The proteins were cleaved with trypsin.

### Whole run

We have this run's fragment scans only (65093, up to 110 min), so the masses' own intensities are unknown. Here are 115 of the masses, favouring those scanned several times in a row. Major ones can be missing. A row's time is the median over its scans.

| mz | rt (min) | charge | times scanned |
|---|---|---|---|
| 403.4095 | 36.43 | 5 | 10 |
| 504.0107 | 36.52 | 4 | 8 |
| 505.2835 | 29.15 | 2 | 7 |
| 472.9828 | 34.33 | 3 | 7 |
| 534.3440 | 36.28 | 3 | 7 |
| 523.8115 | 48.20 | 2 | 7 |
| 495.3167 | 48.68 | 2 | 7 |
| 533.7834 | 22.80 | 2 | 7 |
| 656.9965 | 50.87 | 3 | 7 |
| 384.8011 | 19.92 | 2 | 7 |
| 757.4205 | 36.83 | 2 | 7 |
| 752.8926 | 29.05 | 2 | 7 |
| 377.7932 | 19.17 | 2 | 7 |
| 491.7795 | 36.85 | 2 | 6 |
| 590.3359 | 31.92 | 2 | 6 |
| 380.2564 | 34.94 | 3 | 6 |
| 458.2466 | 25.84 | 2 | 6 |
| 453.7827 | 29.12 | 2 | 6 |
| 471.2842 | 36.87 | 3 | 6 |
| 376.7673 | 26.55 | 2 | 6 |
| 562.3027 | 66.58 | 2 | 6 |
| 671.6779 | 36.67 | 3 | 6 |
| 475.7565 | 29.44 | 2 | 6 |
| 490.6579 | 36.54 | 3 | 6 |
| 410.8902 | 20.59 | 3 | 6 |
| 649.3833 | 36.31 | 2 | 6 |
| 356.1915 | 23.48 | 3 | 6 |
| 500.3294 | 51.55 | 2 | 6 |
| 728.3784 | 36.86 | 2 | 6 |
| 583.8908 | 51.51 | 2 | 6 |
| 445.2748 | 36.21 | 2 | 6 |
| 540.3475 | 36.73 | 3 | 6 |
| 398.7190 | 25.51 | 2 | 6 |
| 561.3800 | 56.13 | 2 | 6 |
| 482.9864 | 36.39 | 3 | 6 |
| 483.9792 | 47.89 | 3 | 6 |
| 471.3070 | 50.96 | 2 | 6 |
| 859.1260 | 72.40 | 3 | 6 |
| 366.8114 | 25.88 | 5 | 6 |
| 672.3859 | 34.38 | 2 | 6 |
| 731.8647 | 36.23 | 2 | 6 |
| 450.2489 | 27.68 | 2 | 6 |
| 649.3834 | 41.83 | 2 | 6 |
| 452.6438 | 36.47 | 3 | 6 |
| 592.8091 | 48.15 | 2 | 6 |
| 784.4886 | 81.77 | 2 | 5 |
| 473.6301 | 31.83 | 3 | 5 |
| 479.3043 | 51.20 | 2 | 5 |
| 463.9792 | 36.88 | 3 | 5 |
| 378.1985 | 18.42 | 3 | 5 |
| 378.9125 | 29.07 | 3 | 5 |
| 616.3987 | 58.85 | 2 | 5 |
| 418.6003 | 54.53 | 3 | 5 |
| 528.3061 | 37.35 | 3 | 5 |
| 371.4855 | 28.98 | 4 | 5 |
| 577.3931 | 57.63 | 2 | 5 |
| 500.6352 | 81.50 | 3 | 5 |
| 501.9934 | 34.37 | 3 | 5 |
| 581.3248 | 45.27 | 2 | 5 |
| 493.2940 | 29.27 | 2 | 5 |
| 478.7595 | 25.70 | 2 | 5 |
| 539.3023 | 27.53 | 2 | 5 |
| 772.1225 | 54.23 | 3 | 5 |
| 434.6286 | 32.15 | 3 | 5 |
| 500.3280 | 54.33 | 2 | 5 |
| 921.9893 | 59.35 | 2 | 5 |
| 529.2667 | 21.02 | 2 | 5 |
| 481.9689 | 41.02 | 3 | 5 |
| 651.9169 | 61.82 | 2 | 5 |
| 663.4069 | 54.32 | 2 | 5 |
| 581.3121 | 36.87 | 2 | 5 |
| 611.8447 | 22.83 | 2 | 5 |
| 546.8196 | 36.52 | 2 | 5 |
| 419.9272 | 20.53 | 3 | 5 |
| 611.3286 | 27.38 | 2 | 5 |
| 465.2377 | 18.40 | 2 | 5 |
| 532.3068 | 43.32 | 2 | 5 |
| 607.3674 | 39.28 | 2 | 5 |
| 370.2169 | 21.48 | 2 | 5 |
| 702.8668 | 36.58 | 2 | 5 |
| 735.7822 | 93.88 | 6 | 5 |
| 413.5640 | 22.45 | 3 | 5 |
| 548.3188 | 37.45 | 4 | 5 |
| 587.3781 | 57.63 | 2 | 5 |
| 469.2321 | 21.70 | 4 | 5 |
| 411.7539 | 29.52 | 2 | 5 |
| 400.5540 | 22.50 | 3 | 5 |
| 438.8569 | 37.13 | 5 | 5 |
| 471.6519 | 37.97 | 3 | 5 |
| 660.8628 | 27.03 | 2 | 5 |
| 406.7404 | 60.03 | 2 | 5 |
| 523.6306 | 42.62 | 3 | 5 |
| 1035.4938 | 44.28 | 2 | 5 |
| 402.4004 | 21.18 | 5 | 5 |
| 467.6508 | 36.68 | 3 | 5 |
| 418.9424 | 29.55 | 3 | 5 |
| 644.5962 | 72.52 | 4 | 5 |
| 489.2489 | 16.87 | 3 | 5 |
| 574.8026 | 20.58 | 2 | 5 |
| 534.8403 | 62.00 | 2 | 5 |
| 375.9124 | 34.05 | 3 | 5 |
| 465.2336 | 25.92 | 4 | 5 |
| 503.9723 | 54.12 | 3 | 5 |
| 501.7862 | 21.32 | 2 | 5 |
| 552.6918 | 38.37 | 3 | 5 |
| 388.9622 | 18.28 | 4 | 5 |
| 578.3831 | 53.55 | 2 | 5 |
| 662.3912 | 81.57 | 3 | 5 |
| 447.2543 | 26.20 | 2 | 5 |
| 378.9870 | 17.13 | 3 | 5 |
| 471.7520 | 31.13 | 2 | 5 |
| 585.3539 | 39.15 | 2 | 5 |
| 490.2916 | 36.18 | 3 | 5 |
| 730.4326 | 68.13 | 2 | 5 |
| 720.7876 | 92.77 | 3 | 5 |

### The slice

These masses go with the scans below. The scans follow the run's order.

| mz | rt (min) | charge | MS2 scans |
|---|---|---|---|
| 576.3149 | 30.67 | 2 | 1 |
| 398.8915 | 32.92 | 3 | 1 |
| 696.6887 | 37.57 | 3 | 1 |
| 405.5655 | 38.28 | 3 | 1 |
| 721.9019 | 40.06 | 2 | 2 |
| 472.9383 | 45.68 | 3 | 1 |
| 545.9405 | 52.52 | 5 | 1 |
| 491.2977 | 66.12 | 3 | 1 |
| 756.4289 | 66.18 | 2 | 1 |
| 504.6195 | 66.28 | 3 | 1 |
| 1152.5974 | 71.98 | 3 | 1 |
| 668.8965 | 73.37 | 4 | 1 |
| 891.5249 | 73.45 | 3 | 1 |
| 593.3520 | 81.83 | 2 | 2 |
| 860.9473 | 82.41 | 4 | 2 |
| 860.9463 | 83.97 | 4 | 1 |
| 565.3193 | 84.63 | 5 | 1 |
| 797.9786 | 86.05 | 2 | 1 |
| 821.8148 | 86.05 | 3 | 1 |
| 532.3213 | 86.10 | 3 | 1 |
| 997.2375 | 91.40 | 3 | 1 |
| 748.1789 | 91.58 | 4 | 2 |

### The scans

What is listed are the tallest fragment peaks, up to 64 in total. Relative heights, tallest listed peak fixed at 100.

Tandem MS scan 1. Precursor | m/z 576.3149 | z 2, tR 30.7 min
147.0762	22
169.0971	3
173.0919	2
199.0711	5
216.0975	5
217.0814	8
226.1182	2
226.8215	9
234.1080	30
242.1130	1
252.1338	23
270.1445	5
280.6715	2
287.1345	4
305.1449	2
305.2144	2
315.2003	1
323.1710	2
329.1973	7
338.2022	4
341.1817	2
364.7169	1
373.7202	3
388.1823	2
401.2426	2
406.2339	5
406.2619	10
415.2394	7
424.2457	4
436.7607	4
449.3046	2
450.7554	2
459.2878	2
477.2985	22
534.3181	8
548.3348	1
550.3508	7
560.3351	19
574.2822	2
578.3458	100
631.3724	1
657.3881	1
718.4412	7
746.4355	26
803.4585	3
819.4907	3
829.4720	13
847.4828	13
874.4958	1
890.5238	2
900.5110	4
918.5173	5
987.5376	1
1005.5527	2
Top hit: (tmtpro)-TATPATASQ
Confidence: confident
What each peak is: 147.0762 -> y1+, 169.0971 -> int. PA, 173.0919 -> int. AT, 216.0975 -> y2-H2O+, 217.0814 -> y2-NH3+, 234.1080 -> y2+, 252.1338 -> int. ATP-H2O, 270.1445 -> int. ATP, 287.1345 -> y3-H2O+, 305.1449 -> y3+, 305.2144 -> intact tag, 341.1817 -> int. ATPA, 388.1823 -> y4-H2O+, 406.2619 -> b1+, 449.3046 -> a2+, 459.2878 -> b2-H2O+, 477.2985 -> b2+, 550.3508 -> a3+, 560.3351 -> b3-H2O+, 574.2822 -> y6+, 578.3458 -> b3+, 657.3881 -> b4-H2O+, 718.4412 -> a5+, 746.4355 -> b5+, 819.4907 -> a6+, 829.4720 -> b6-H2O+, 847.4828 -> b6+, 890.5238 -> a7+, 900.5110 -> b7-H2O+, 918.5173 -> b7+, 987.5376 -> b8-H2O+, 1005.5527 -> b8+

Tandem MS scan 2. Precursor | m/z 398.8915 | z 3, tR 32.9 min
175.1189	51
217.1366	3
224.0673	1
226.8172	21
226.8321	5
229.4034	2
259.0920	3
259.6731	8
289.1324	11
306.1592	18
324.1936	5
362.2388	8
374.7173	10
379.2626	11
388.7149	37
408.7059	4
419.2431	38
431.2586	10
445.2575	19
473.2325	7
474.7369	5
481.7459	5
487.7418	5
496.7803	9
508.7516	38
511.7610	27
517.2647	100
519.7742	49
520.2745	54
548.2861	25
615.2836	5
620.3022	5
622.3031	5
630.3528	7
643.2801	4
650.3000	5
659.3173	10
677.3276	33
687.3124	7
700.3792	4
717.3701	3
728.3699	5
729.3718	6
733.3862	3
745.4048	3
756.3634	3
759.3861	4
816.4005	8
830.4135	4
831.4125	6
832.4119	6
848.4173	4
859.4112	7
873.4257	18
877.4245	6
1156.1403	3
Top hit: (tmtpro)-GREELMR
Confidence: confident
What each peak is: 175.1189 -> y1+, 259.6731 -> b2++, 289.1324 -> y2-NH3+, 306.1592 -> y2+, 324.1936 -> b3++, 362.2388 -> b1+, 388.7149 -> b4++, 408.7059 -> y6-NH3++, 419.2431 -> y3+, 445.2575 -> b5++, 548.2861 -> y4+, 630.3528 -> b3-NH3+, 659.3173 -> y5-H2O+, 677.3276 -> y5+, 816.4005 -> y6-NH3+

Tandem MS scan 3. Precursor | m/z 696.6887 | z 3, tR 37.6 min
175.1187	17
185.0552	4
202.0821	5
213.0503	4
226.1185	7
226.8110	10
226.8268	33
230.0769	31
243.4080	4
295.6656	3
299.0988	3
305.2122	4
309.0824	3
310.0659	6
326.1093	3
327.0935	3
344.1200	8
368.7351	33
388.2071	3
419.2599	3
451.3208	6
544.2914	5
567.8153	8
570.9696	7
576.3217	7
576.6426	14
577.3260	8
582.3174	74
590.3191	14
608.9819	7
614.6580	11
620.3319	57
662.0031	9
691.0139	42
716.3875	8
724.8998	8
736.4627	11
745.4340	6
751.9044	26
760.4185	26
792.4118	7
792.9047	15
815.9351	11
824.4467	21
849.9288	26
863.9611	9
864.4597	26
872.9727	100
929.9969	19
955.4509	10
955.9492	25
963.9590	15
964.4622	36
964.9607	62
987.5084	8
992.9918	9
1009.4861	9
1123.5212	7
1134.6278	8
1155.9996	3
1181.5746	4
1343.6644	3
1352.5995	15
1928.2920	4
Top hit: NDNPQAASRPWDK(tmtpro)ER
Confidence: confident
What each peak is: 175.1187 -> y1+, 202.0821 -> a2+, 213.0503 -> b2-NH3+, 226.1185 -> int. PQ, 230.0769 -> b2+, 305.2122 -> intact tag, 326.1093 -> b3-H2O+, 327.0935 -> b3-NH3+, 344.1200 -> b3+, 368.7351 -> y3++, 567.8153 -> y6++, 582.3174 -> y12+++, 620.3319 -> y13+++, 691.0139 -> parent-NH3+++, 716.3875 -> y9-NH3++, 724.8998 -> y9++, 736.4627 -> y3+, 751.9044 -> y10-NH3++, 760.4185 -> y10++, 815.9351 -> y11-NH3++, 824.4467 -> y11++, 863.9611 -> y12-H2O++, 864.4597 -> y12-NH3++, 872.9727 -> y12++, 929.9969 -> y13++, 987.5084 -> y14++, 1134.6278 -> y6+, 1352.5995 -> b12+

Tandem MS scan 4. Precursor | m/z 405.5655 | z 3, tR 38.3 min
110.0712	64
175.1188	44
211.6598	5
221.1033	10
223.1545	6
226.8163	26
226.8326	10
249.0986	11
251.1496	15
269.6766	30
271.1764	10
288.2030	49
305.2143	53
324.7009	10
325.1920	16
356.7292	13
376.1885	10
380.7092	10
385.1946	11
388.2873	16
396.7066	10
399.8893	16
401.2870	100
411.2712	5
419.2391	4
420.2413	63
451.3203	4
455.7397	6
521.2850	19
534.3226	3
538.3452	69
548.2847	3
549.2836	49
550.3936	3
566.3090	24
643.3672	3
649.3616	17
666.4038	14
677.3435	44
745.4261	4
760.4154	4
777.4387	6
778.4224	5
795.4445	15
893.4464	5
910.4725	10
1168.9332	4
Top hit: (tmtpro)-DEQHLLR
Confidence: confident
What each peak is: 110.0712 -> imm(H), 175.1188 -> y1+, 223.1545 -> int. HL-CO, 251.1496 -> int. HL, 269.6766 -> y4++, 271.1764 -> y2-NH3+, 288.2030 -> y2+, 305.2143 -> intact tag, 325.1920 -> y5-NH3++, 399.8893 -> parent-NH3+++, 401.2870 -> y3+, 420.2413 -> b1+, 521.2850 -> a2+, 538.3452 -> y4+, 549.2836 -> b2+, 666.4038 -> y5+, 677.3435 -> b3+, 777.4387 -> y6-H2O+, 778.4224 -> y6-NH3+, 795.4445 -> y6+

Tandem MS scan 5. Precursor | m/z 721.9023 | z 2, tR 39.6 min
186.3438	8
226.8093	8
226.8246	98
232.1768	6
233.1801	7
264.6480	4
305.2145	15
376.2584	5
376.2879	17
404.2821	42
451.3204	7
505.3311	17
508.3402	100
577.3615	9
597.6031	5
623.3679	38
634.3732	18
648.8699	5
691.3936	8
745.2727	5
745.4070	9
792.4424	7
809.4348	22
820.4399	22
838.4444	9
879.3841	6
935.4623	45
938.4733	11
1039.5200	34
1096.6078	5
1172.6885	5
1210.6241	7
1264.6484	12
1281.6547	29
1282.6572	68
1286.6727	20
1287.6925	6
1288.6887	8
Top hit: (tmtpro)-VTEGEN(deam)GK(tmtpro)
Confidence: confident
What each peak is: 305.2145 -> intact tag, 376.2879 -> a1+, 404.2821 -> b1+, 451.3204 -> y1+, 505.3311 -> b2+, 508.3402 -> y2+, 623.3679 -> y3+, 634.3732 -> b3+, 691.3936 -> b4+, 792.4424 -> a5+, 809.4348 -> y5+, 820.4399 -> b5+, 935.4623 -> b6+, 938.4733 -> y6+, 1039.5200 -> y7+

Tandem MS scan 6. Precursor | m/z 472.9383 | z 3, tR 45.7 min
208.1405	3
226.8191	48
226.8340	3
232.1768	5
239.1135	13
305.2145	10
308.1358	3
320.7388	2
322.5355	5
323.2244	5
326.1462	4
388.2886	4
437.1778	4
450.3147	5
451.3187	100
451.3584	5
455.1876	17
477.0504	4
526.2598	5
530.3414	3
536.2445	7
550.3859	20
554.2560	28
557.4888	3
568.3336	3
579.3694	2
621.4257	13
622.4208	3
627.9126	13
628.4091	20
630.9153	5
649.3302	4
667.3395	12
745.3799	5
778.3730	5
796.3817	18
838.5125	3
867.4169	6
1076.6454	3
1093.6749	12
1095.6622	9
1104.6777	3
Top hit: THSEVLEAVK(tmtpro)
Confidence: confident
What each peak is: 239.1135 -> b2+, 305.2145 -> intact tag, 308.1358 -> b3-H2O+, 326.1462 -> b3+, 437.1778 -> b4-H2O+, 451.3187 -> y1+, 455.1876 -> b4+, 526.2598 -> a5+, 536.2445 -> b5-H2O+, 550.3859 -> y2+, 554.2560 -> b5+, 621.4257 -> y3+, 649.3302 -> b6-H2O+, 667.3395 -> b6+, 778.3730 -> b7-H2O+, 796.3817 -> b7+, 867.4169 -> b8+

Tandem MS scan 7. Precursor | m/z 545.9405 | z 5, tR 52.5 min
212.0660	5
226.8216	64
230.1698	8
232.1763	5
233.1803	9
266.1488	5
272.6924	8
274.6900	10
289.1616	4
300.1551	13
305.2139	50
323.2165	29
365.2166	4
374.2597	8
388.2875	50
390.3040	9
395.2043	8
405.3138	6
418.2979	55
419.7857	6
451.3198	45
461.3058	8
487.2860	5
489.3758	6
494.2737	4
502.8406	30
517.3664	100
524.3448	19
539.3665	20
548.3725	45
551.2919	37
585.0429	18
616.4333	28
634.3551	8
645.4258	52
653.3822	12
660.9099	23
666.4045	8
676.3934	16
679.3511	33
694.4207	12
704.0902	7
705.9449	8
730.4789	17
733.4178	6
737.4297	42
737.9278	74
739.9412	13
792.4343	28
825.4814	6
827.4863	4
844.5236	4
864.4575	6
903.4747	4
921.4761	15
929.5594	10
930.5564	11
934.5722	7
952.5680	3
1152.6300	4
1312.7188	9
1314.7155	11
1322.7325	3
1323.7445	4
Top hit: (tmtpro)-LVVNNEK(tmtpro)NEK(tmtpro)PPK(tmtpro)
Confidence: confident
What each peak is: 274.6900 -> y2++, 305.2139 -> intact tag, 323.2165 -> y3++, 390.3040 -> a1+, 418.2979 -> b1+, 451.3198 -> y1+, 489.3758 -> a2+, 517.3664 -> b2+, 539.3665 -> y4++, 548.3725 -> y2+, 585.0429 -> y7+++, 616.4333 -> b3+, 645.4258 -> y3+, 660.9099 -> y6++, 676.3934 -> int. NEK(tmtpro), 694.4207 -> b10+++, 704.0902 -> y10+++, 730.4789 -> b4+, 827.4863 -> b5-NH3+, 844.5236 -> b5+

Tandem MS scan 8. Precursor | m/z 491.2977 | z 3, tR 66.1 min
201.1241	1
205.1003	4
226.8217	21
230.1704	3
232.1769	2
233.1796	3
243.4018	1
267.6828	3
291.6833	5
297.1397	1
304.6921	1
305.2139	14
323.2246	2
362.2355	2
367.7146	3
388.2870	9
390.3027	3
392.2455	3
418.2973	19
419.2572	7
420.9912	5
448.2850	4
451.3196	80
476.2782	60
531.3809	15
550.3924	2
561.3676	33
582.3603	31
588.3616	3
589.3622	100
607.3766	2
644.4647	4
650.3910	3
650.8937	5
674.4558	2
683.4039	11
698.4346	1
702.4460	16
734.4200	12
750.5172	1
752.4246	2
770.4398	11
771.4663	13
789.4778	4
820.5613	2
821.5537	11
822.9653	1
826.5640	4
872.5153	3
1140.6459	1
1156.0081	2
Top hit: (tmtpro)-GGGILSTMK(tmtpro)
Confidence: confident
What each peak is: 201.1241 -> int. LS, 291.6833 -> y2++, 305.2139 -> intact tag, 362.2355 -> b1+, 419.2572 -> b2+, 448.2850 -> a3+, 451.3196 -> y1+, 476.2782 -> b3+, 561.3676 -> a4+, 582.3603 -> y2+, 589.3622 -> b4+, 674.4558 -> a5+, 683.4039 -> y3+, 702.4460 -> b5+, 752.4246 -> y4-H2O+, 770.4398 -> y4+, 771.4663 -> b6-H2O+, 789.4778 -> b6+, 872.5153 -> b7-H2O+

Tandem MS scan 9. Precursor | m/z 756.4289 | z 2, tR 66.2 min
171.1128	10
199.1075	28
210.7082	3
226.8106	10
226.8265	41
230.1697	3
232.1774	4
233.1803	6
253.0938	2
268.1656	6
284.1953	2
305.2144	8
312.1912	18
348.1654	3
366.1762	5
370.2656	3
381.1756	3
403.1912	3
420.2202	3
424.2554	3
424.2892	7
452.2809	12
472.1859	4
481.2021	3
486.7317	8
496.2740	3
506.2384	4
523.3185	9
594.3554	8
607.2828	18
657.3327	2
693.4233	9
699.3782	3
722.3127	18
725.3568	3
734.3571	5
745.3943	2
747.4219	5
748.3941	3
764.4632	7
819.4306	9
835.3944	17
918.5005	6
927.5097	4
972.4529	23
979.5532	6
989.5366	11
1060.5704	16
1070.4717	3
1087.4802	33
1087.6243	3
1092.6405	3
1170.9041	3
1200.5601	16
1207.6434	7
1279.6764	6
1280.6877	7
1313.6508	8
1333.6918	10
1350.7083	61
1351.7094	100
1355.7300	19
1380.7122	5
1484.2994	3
Top hit: (tmtpro)-FAAVATNLSTGR
Confidence: confident
What each peak is: 305.2144 -> intact tag, 403.1912 -> y4-NH3+, 420.2202 -> y4+, 424.2892 -> a1+, 452.2809 -> b1+, 523.3185 -> b2+, 594.3554 -> b3+, 693.4233 -> b4+, 747.4219 -> parent-H2O++, 748.3941 -> y7+, 764.4632 -> b5+, 819.4306 -> y8+, 918.5005 -> y9+, 979.5532 -> b7+, 989.5366 -> y10+, 1060.5704 -> y11+, 1092.6405 -> b8+

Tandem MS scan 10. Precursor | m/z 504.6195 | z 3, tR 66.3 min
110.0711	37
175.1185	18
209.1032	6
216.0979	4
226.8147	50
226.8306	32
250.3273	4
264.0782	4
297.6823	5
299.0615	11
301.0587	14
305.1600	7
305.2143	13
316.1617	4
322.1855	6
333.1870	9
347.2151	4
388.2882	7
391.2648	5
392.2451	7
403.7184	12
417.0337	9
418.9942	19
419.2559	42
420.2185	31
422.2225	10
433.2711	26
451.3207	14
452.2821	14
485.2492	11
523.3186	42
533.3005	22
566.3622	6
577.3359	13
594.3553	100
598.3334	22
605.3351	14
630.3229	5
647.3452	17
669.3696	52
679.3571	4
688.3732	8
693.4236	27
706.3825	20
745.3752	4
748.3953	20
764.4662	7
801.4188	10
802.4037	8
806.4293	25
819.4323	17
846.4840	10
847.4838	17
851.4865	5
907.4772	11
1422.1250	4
Same neutral mass as scan 9, in a different charge state and at about the same time. The peaks in common include scan 9's b1+, b2+, b3+, b4+, b5+, y4+, y7+ and y8+.
Top hit: (tmtpro)-FAAVATNLSTGR
Confidence: confident
What each peak is: 175.1185 -> y1+, 216.0979 -> int. TN, 305.2143 -> intact tag, 316.1617 -> y3-NH3+, 333.1870 -> y3+, 420.2185 -> y4+, 452.2821 -> b1+, 523.3186 -> b2+, 533.3005 -> y5+, 566.3622 -> a3+, 594.3553 -> b3+, 630.3229 -> y6-NH3+, 647.3452 -> y6+, 693.4236 -> b4+, 748.3953 -> y7+, 764.4662 -> b5+, 801.4188 -> y8-H2O+, 802.4037 -> y8-NH3+, 819.4323 -> y8+
Probable co-eluting peptide: (tmtpro)-NWTHAIYFR (3+), giving 322.1855 -> y2+, 485.2492 -> y3+, 598.3334 -> y4+, 605.3351 -> b2+, 669.3696 -> y5+, 706.3825 -> b3+, 806.4293 -> y6+, 907.4772 -> y7+

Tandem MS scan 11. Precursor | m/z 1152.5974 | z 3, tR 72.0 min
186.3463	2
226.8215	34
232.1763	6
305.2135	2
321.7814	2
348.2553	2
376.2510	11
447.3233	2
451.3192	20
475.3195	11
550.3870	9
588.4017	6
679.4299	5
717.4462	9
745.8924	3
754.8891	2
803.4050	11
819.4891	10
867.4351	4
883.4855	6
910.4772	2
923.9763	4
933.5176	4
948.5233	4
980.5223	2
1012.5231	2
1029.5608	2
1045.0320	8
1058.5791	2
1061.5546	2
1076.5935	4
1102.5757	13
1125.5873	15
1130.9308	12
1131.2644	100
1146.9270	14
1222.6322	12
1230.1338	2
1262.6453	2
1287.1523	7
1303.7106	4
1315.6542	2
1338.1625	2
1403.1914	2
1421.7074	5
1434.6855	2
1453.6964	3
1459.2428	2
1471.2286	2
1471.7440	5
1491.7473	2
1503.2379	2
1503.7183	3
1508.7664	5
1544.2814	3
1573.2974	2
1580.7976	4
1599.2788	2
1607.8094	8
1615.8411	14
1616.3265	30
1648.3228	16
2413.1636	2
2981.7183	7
Top hit: (tmtpro)-AVIESENSAERDQLLENLQEGM(ox)EVK(tmtpro)
Confidence: confident
What each peak is: 305.2135 -> intact tag, 348.2553 -> a1+, 376.2510 -> b1+, 447.3233 -> a2+, 451.3192 -> y1+, 475.3195 -> b2+, 550.3870 -> y2+, 588.4017 -> b3+, 679.4299 -> y3+, 717.4462 -> b4+, 745.8924 -> b11++, 803.4050 -> b12++, 819.4891 -> y5-CH4SO+, 867.4351 -> b13++, 883.4855 -> y5+, 923.9763 -> b14++, 933.5176 -> b6+, 980.5223 -> b15++, 1012.5231 -> y6+, 1029.5608 -> b7-H2O+, 1045.0320 -> b16++, 1061.5546 -> y15++, 1076.5935 -> y7-CH4SO+, 1131.2644 -> parent-CH4SO+++, 1146.9270 -> parent-NH3+++, 1222.6322 -> b19++, 1287.1523 -> b20++, 1303.7106 -> y9-CH4SO+, 1315.6542 -> b21++, 1434.6855 -> y22++, 1453.6964 -> b23++, 1503.2379 -> b24++

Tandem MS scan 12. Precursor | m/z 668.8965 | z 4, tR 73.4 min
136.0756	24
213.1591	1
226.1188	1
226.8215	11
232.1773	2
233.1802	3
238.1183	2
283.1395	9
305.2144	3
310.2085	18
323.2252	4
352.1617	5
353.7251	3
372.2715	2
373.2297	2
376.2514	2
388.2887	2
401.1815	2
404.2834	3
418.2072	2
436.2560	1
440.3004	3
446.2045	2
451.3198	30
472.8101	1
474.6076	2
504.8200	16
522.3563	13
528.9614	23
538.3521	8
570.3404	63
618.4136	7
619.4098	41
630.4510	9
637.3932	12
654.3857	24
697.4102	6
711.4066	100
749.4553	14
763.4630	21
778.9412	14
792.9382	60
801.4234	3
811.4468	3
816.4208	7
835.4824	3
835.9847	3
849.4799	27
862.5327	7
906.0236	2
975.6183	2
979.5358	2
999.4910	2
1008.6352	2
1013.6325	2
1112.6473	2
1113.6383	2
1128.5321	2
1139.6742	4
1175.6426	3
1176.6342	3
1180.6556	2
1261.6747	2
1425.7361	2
Top hit: (tmtpro)-AK(tmtpro)AEMPANYLIVGSPAK(tmtpro)
Confidence: confident
What each peak is: 136.0756 -> imm(Y), 213.1591 -> int. IV, 283.1395 -> int. PAN, 305.2144 -> intact tag, 310.2085 -> y3++, 353.7251 -> y4++, 373.2297 -> y5-H2O++, 376.2514 -> b1+, 440.3004 -> b3++, 446.2045 -> int. PANY, 451.3198 -> y1+, 504.8200 -> b4++, 522.3563 -> y2+, 570.3404 -> b5++, 619.4098 -> y3+, 654.3857 -> b7++, 711.4066 -> b8++, 763.4630 -> y5+, 792.9382 -> b9++, 849.4799 -> b10++, 862.5327 -> y6+, 906.0236 -> b11++, 975.6183 -> y7+, 1008.6352 -> b4+, 1139.6742 -> b5+

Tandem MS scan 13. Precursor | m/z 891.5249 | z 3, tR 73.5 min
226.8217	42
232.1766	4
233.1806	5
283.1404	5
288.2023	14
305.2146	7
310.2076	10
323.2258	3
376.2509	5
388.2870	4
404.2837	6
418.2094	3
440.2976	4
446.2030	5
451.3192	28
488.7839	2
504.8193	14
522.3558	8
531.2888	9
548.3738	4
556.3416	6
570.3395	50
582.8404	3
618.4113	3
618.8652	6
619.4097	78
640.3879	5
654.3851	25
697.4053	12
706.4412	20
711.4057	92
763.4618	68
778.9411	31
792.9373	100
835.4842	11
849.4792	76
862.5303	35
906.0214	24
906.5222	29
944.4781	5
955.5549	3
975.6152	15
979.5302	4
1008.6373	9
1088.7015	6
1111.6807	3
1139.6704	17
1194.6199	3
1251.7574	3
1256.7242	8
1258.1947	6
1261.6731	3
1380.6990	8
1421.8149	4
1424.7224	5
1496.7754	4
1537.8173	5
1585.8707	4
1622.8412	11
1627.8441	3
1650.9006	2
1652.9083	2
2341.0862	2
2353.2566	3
Same neutral mass as scan 12, at another charge and at about the same time. Shared peaks include that scan's b11++, y1+, y2+, y3+, y3++, y5+, y6+ and y7+.
Top hit: (tmtpro)-AK(tmtpro)AEMPANYLIVGSPAK(tmtpro)
Confidence: confident
What each peak is: 283.1404 -> int. PAN, 305.2146 -> intact tag, 310.2076 -> y3++, 376.2509 -> b1+, 440.2976 -> b3++, 446.2030 -> int. PANY, 451.3192 -> y1+, 504.8193 -> b4++, 522.3558 -> y2+, 570.3395 -> b5++, 618.8652 -> b6++, 619.4097 -> y3+, 654.3851 -> b7++, 706.4412 -> y4+, 711.4057 -> b8++, 763.4618 -> y5+, 792.9373 -> b9++, 849.4792 -> b10++, 862.5303 -> y6+, 906.0214 -> b11++, 906.5222 -> b11++ M+1, 955.5549 -> b12++, 975.6152 -> y7+, 1008.6373 -> b4+, 1088.7015 -> y8+, 1111.6807 -> a5+, 1139.6704 -> b5+, 1251.7574 -> y9+, 1421.8149 -> b8+
Probable co-eluting peptide: (tmtpro)-VWHILQGDQDLR (2+), giving 288.2023 -> y2+, 531.2888 -> y4+, 944.4781 -> y8+, 1194.6199 -> y10+, 1380.6990 -> y11+, 1496.7754 -> b10+

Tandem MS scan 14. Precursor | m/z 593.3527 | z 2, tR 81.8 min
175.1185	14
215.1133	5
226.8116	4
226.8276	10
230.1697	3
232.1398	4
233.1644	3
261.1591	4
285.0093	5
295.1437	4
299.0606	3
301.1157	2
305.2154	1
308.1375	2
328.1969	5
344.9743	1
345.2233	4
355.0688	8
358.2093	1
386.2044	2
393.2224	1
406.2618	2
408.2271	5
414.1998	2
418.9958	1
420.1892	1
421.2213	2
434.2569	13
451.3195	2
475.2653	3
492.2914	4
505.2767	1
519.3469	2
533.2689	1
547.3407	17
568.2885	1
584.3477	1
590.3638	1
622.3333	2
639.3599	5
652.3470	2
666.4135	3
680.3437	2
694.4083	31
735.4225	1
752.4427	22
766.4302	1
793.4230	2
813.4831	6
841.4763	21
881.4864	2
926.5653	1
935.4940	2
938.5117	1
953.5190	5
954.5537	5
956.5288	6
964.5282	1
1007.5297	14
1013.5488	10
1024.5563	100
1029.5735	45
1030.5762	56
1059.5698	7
Top hit: (tmtpro)-EIFFLGR
Confidence: confident
What each peak is: 175.1185 -> y1+, 215.1133 -> y2-NH3+, 232.1398 -> y2+, 305.2154 -> intact tag, 328.1969 -> y3-NH3+, 345.2233 -> y3+, 406.2618 -> a1+, 408.2271 -> int. IFF, 434.2569 -> b1+, 475.2653 -> y4-NH3+, 492.2914 -> y4+, 519.3469 -> a2+, 547.3407 -> b2+, 584.3477 -> parent-H2O++, 622.3333 -> y5-NH3+, 639.3599 -> y5+, 666.4135 -> a3+, 694.4083 -> b3+, 735.4225 -> y6-NH3+, 752.4427 -> y6+, 813.4831 -> a4+, 841.4763 -> b4+, 926.5653 -> a5+, 954.5537 -> b5+

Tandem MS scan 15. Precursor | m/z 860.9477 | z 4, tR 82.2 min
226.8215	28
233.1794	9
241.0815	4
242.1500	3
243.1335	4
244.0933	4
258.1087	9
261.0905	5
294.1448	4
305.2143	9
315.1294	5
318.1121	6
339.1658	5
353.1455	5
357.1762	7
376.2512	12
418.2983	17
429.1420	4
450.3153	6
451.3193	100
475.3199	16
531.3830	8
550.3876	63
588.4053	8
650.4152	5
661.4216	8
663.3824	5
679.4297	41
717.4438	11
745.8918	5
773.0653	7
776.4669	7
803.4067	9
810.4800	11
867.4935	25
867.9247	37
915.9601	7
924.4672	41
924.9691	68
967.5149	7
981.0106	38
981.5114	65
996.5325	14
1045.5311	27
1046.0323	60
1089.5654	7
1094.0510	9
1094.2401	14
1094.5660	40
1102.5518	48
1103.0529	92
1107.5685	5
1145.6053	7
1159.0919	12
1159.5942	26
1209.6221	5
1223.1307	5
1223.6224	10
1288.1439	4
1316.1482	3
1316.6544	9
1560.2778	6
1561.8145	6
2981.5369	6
Relative to scan 11, this peptide measures about 15.01 Da lighter. Recurring here: scan 11's b2+, b3+, b4+, b11++, b12++, y1+, y2+ and y3+.
Top hit: (tmtpro)-AVIESENSAERDQ(deam)LLENLQEGMEVK(tmtpro)
Confidence: fairly confident
What each peak is: 242.1500 -> int. LQ, 243.1335 -> int. IE, 244.0933 -> int. EN, 258.1087 -> int. QE, 261.0905 -> int. ME, 305.2143 -> intact tag, 315.1294 -> int. QEG, 318.1121 -> int. EGM, 339.1658 -> int. LEN-H2O, 357.1762 -> int. LEN, 376.2512 -> b1+, 451.3193 -> y1+, 475.3199 -> b2+, 550.3876 -> y2+, 588.4053 -> b3+, 661.4216 -> y3-H2O+, 679.4297 -> y3+, 717.4438 -> b4+, 745.8918 -> b11++, 803.4067 -> b12++, 867.4935 -> y5+, 867.9247 -> b13++, 915.9601 -> b14-NH3++, 924.4672 -> b14++, 924.9691 -> b14++ M+1, 981.0106 -> b15++, 981.5114 -> b15++ M+1, 996.5325 -> y6+, 1045.5311 -> b16++, 1046.0323 -> b16++ M+1, 1102.5518 -> b17++, 1103.0529 -> b17++ M+1, 1107.5685 -> y7-NH3+, 1159.0919 -> b18++, 1159.5942 -> b18++ M+1, 1223.1307 -> b19++, 1223.6224 -> b19++ M+1, 1316.1482 -> b21++, 1316.6544 -> b10-H2O+

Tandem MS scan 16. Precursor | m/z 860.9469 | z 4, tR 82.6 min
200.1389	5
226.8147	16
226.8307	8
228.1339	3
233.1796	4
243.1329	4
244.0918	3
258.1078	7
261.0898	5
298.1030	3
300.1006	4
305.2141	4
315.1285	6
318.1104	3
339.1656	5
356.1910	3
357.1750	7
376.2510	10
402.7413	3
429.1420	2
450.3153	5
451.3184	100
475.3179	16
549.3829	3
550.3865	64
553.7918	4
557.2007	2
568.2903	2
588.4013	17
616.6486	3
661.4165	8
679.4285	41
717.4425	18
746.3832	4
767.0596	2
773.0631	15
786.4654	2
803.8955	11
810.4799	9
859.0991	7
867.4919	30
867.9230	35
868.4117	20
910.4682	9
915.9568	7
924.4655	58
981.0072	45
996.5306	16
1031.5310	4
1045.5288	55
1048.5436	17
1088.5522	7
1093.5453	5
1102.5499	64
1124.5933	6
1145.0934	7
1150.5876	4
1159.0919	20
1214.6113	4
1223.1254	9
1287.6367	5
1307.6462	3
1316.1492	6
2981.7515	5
Same precursor as scan 15 and at about the same time. A modification may sit on another residue here, which would move the fragments between the two sites. Shared peaks include scan 15's b18++, b19++, b21++, y1+, y2+, y3+, y5+ and y6+.
Top hit: (tmtpro)-AVIESEN(deam)SAERDQLLENLQEGMEVK(tmtpro)
Confidence: confident
What each peak is: 200.1389 -> int. NL-CO, 228.1339 -> int. NL, 243.1329 -> int. IE, 244.0918 -> int. DQ, 258.1078 -> int. QE, 261.0898 -> int. ME, 300.1006 -> int. EGM-H2O, 305.2141 -> intact tag, 315.1285 -> int. QEG, 318.1104 -> int. EGM, 356.1910 -> int. NLQ, 357.1750 -> int. DQL, 376.2510 -> b1+, 451.3184 -> y1+, 475.3179 -> b2+, 550.3865 -> y2+, 553.7918 -> y7-H2O++, 588.4013 -> b3+, 661.4165 -> y3-H2O+, 679.4285 -> y3+, 717.4425 -> b4+, 746.3832 -> b11++, 786.4654 -> b5-H2O+, 803.8955 -> b12++, 867.4919 -> y5+, 867.9230 -> b13++, 915.9568 -> b14-NH3++, 924.4655 -> b14++, 981.0072 -> b15++, 996.5306 -> y6+, 1045.5288 -> b16++, 1048.5436 -> b7+, 1093.5453 -> b17-H2O++, 1102.5499 -> b17++, 1124.5933 -> y7+, 1145.0934 -> y17-NH3++, 1150.5876 -> b18-NH3++, 1159.0919 -> b18++, 1214.6113 -> b19-NH3++, 1223.1254 -> b19++, 1287.6367 -> b20++, 1307.6462 -> b21-NH3++, 1316.1492 -> b21++

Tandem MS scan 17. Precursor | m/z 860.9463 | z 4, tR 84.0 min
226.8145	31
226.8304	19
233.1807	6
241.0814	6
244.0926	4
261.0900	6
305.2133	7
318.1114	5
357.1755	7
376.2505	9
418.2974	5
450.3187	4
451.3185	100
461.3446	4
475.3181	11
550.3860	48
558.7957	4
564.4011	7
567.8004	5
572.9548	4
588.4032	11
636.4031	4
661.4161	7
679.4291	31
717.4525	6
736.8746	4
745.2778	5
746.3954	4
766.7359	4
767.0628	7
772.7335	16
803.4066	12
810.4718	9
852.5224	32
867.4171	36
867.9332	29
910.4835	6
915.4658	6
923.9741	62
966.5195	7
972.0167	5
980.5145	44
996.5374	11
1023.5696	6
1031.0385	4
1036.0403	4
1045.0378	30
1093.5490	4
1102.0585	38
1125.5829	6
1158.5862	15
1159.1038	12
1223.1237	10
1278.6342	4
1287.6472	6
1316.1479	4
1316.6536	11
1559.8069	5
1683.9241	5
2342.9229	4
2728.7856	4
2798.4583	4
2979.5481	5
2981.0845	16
The same precursor as scan 16. A modification may sit on another residue here, which would move the fragments between the two sites. Shared peaks include that scan's b4+, b19++, b20++, b21++, y1+, y2+, y3+ and y6+.
Top hit: (tmtpro)-AVIESENSAERDQLLENLQ(deam)EGMEVK(tmtpro)
Confidence: confident
What each peak is: 244.0926 -> int. EN, 261.0900 -> int. ME, 305.2133 -> intact tag, 318.1114 -> int. EGM, 357.1755 -> int. DQL, 376.2505 -> b1+, 451.3185 -> y1+, 475.3181 -> b2+, 550.3860 -> y2+, 588.4032 -> b3+, 661.4161 -> y3-H2O+, 679.4291 -> y3+, 717.4525 -> b4+, 803.4066 -> b12++, 810.4718 -> y4+, 915.4658 -> b14-NH3++, 923.9741 -> b14++, 980.5145 -> b15++, 996.5374 -> y6+, 1036.0403 -> b16-H2O++, 1045.0378 -> b16++, 1093.5490 -> b17-NH3++, 1102.0585 -> b17++, 1125.5829 -> y7+, 1223.1237 -> b19++, 1278.6342 -> b20-H2O++, 1287.6472 -> b20++, 1316.1479 -> b21++, 1316.6536 -> b10-H2O+

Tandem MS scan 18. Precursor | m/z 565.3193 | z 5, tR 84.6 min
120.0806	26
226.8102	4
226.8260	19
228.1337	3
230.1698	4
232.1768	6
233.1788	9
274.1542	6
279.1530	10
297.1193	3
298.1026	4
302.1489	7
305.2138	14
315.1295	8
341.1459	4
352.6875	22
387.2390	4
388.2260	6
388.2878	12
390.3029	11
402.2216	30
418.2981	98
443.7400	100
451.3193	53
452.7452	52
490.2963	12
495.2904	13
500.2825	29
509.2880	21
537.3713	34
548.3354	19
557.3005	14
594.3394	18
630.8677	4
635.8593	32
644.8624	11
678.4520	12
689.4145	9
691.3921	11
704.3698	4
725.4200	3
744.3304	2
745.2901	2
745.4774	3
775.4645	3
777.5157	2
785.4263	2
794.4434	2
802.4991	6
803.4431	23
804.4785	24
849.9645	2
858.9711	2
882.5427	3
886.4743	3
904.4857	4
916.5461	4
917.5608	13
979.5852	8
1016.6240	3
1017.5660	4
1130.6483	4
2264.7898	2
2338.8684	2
Top hit: (tmtpro)-N(deam)HFVTILGTIQGEQPGFINK(tmtpro)
Confidence: fairly confident
What each peak is: 120.0806 -> imm(F), 228.1337 -> int. IN, 279.1530 -> b2++, 297.1193 -> int. QGE-H2O, 302.1489 -> int. PGF, 305.2138 -> intact tag, 315.1295 -> int. QGE, 352.6875 -> b3++, 402.2216 -> b4++, 443.7400 -> b5-H2O++, 451.3193 -> y1+, 452.7452 -> b5++, 490.2963 -> y6++, 500.2825 -> b6-H2O++, 509.2880 -> b6++, 548.3354 -> y2-NH3+, 557.3005 -> b2+, 594.3394 -> b8++, 635.8593 -> b9-H2O++, 644.8624 -> b9++, 678.4520 -> y3+, 704.3698 -> b3+, 785.4263 -> b4-H2O+, 803.4431 -> b4+, 849.9645 -> b13-NH3++, 882.5427 -> y5+, 886.4743 -> b5-H2O+, 904.4857 -> b5+, 979.5852 -> y6+, 1017.5660 -> b6+, 1130.6483 -> b7+

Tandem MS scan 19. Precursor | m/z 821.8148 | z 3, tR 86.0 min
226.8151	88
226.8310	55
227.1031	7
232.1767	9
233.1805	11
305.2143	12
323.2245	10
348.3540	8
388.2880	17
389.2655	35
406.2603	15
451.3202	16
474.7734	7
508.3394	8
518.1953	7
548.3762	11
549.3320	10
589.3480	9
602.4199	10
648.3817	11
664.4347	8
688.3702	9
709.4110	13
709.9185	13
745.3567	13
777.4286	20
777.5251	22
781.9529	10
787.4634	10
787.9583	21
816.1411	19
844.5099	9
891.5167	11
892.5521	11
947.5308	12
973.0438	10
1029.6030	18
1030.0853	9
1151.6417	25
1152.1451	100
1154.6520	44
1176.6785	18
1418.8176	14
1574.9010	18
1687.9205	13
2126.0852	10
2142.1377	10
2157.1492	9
Top hit: (tmtpro)-TLEELGVGALFHDIGK(tmtpro)R
Confidence: confident
What each peak is: 305.2143 -> intact tag, 389.2655 -> y4++, 406.2603 -> b1+, 648.3817 -> b3+, 664.4347 -> y3+, 709.4110 -> y10++, 709.9185 -> y10++ M+1, 777.4286 -> b4+, 777.5251 -> y4+, 787.4634 -> y12++, 816.1411 -> parent-NH3+++, 892.5521 -> y5+, 947.5308 -> b6+, 973.0438 -> y15++, 1029.6030 -> y6+, 1176.6785 -> y7+

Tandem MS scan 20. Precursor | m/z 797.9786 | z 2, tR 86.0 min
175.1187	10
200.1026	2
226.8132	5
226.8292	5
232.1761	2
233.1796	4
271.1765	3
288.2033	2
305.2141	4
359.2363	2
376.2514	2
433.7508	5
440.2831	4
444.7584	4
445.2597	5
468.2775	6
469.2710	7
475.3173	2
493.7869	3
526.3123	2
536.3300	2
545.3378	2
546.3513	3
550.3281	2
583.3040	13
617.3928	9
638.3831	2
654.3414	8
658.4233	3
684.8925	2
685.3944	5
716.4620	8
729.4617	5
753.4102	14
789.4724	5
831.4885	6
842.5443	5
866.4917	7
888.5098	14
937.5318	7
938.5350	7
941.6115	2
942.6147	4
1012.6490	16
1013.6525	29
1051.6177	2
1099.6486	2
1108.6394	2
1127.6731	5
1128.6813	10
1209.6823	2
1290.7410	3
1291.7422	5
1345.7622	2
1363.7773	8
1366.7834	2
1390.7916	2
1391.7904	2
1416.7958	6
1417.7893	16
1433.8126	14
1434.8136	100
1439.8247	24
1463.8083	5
Top hit: (tmtpro)-YDAVIALGTVIR
Confidence: confident
What each peak is: 175.1187 -> y1+, 271.1765 -> y2-NH3+, 288.2033 -> y2+, 305.2141 -> intact tag, 440.2831 -> a1+, 468.2775 -> b1+, 545.3378 -> y5+, 583.3040 -> b2+, 654.3414 -> b3+, 658.4233 -> y6+, 729.4617 -> y7+, 753.4102 -> b4+, 842.5443 -> y8+, 866.4917 -> b5+, 937.5318 -> b6+, 938.5350 -> b6+ M+1, 941.6115 -> y9+, 1012.6490 -> y10+, 1127.6731 -> y11+

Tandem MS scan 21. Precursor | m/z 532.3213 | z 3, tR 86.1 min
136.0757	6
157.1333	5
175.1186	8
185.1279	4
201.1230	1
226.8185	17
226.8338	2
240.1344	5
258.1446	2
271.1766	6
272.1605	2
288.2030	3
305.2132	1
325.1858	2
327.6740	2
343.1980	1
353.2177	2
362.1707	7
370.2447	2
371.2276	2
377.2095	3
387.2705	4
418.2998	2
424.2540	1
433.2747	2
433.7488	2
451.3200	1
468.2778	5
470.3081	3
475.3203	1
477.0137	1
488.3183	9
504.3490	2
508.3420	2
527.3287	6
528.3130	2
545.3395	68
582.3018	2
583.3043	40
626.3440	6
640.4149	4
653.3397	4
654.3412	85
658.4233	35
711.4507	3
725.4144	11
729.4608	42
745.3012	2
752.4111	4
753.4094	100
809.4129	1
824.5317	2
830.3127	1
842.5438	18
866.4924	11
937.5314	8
Same neutral mass as scan 20, at another charge and at about the same time. Shared peaks include that scan's b5+, b6+, y1+, y2+, y5+, y6+, y7+ and y8+.
Top hit: (tmtpro)-YDAVIALGTVIR
Confidence: confident
What each peak is: 136.0757 -> imm(Y), 157.1333 -> int. IA-CO, 175.1186 -> y1+, 185.1279 -> int. IA, 201.1230 -> int. TV, 240.1344 -> int. GTV-H2O, 258.1446 -> int. GTV, 271.1766 -> y2-NH3+, 272.1605 -> int. LGT, 288.2030 -> y2+, 305.2132 -> intact tag, 343.1980 -> int. ALGT, 370.2447 -> y3-NH3+, 371.2276 -> int. LGTV, 387.2705 -> y3+, 468.2778 -> b1+, 470.3081 -> y4-H2O+, 488.3183 -> y4+, 527.3287 -> y5-H2O+, 528.3130 -> y5-NH3+, 545.3395 -> y5+, 583.3043 -> b2+, 626.3440 -> a3+, 640.4149 -> y6-H2O+, 654.3412 -> b3+, 658.4233 -> y6+, 711.4507 -> y7-H2O+, 725.4144 -> a4+, 729.4608 -> y7+, 753.4094 -> b4+, 824.5317 -> y8-H2O+, 842.5438 -> y8+, 866.4924 -> b5+, 937.5314 -> b6+

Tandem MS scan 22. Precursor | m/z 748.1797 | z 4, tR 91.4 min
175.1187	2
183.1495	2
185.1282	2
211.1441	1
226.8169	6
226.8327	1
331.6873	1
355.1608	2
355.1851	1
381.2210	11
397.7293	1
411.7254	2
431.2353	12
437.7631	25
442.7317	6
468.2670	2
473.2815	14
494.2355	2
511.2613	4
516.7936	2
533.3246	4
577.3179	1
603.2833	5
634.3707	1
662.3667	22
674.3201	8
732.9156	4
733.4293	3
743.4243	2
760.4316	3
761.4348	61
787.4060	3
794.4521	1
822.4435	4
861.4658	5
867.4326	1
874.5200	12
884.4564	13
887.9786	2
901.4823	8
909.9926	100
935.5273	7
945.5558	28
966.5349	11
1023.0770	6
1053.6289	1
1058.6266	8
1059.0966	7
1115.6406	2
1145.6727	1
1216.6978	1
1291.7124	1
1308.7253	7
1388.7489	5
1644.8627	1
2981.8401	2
Top hit: (tmtpro)-LDEVIALLPGAERPTILPLAGDQQR
Confidence: confident
What each peak is: 175.1187 -> y1+, 183.1495 -> int. LP-CO, 185.1282 -> int. IA, 211.1441 -> int. LP, 355.1608 -> int. PGAE, 431.2353 -> y3+, 442.7317 -> y8++, 511.2613 -> int. PGAER, 533.3246 -> b2+, 603.2833 -> y5+, 634.3707 -> a3+, 662.3667 -> b3+, 674.3201 -> y6+, 732.9156 -> y13++, 743.4243 -> b4-H2O+, 761.4348 -> b4+, 787.4060 -> y7+, 861.4658 -> y16++, 867.4326 -> y8-NH3+, 874.5200 -> b5+, 884.4564 -> y8+, 901.4823 -> y17-NH3++, 909.9926 -> y17++, 945.5558 -> b6+, 966.5349 -> y18++, 1023.0770 -> y19++, 1053.6289 -> b17++, 1308.7253 -> y12+

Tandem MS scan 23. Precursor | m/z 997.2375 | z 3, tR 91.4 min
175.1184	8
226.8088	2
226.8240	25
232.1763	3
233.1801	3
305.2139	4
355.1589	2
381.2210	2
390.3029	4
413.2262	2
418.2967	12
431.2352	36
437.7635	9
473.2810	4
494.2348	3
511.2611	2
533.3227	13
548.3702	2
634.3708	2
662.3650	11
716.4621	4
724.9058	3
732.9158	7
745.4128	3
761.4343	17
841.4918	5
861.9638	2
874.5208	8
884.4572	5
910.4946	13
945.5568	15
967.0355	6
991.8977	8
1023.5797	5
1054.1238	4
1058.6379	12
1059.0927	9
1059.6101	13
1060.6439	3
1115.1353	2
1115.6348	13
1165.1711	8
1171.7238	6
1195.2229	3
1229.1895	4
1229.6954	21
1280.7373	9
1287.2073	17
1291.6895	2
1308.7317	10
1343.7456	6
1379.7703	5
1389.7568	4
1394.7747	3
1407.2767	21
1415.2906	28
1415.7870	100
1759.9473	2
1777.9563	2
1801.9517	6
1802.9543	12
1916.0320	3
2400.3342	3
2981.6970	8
The same neutral mass as scan 22, at another charge and at about the same time. Shared peaks include that scan's b4+, b5+, b6+, y1+, y3+, y8+, y12+ and y13++.
Top hit: (tmtpro)-LDEVIALLPGAERPTILPLAGDQQR
Confidence: confident
What each peak is: 175.1184 -> y1+, 305.2139 -> intact tag, 355.1589 -> int. PGAE, 390.3029 -> a1+, 413.2262 -> y3-H2O+, 418.2967 -> b1+, 431.2352 -> y3+, 511.2611 -> int. PGAER, 533.3227 -> b2+, 634.3708 -> a3+, 662.3650 -> b3+, 732.9158 -> y13++, 761.4343 -> b4+, 841.4918 -> b13++, 874.5208 -> b5+, 884.4572 -> y8+, 945.5568 -> b6+, 1058.6379 -> b7+, 1115.1353 -> y21++, 1171.7238 -> b8+, 1229.1895 -> y23++, 1291.6895 -> y12-NH3+, 1308.7317 -> y12+, 1801.9517 -> y17-NH3+, 1802.9543 -> y17-NH3+ M+1

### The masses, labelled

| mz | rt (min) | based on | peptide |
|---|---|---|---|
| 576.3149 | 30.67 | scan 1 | (tmtpro)-TATPATASQ |
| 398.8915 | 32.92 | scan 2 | (tmtpro)-GREELMR |
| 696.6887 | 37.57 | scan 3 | NDNPQAASRPWDK(tmtpro)ER |
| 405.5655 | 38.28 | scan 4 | (tmtpro)-DEQHLLR |
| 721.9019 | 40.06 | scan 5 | (tmtpro)-VTEGEN(deam)GK(tmtpro) |
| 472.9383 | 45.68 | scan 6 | THSEVLEAVK(tmtpro) |
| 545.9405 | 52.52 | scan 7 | (tmtpro)-LVVNNEK(tmtpro)NEK(tmtpro)PPK(tmtpro) |
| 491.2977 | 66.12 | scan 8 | (tmtpro)-GGGILSTMK(tmtpro) |
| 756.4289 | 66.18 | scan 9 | (tmtpro)-FAAVATNLSTGR |
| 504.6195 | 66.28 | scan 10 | (tmtpro)-FAAVATNLSTGR |
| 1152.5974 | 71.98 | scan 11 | (tmtpro)-AVIESENSAERDQLLENLQEGM(ox)EVK(tmtpro) |
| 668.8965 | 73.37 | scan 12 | (tmtpro)-AK(tmtpro)AEMPANYLIVGSPAK(tmtpro) |
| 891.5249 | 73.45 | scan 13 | (tmtpro)-AK(tmtpro)AEMPANYLIVGSPAK(tmtpro) |
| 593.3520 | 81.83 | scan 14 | (tmtpro)-EIFFLGR |
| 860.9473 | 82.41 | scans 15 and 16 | (tmtpro)-AVIESEN(deam)SAERDQLLENLQEGMEVK(tmtpro) |
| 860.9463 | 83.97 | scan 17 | (tmtpro)-AVIESENSAERDQLLENLQ(deam)EGMEVK(tmtpro) |
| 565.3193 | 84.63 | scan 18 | (tmtpro)-N(deam)HFVTILGTIQGEQPGFINK(tmtpro) |
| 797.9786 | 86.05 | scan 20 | (tmtpro)-YDAVIALGTVIR |
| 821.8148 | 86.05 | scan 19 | (tmtpro)-TLEELGVGALFHDIGK(tmtpro)R |
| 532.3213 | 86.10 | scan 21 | (tmtpro)-YDAVIALGTVIR |
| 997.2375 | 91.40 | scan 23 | (tmtpro)-LDEVIALLPGAERPTILPLAGDQQR |
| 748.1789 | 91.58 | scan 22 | (tmtpro)-LDEVIALLPGAERPTILPLAGDQQR |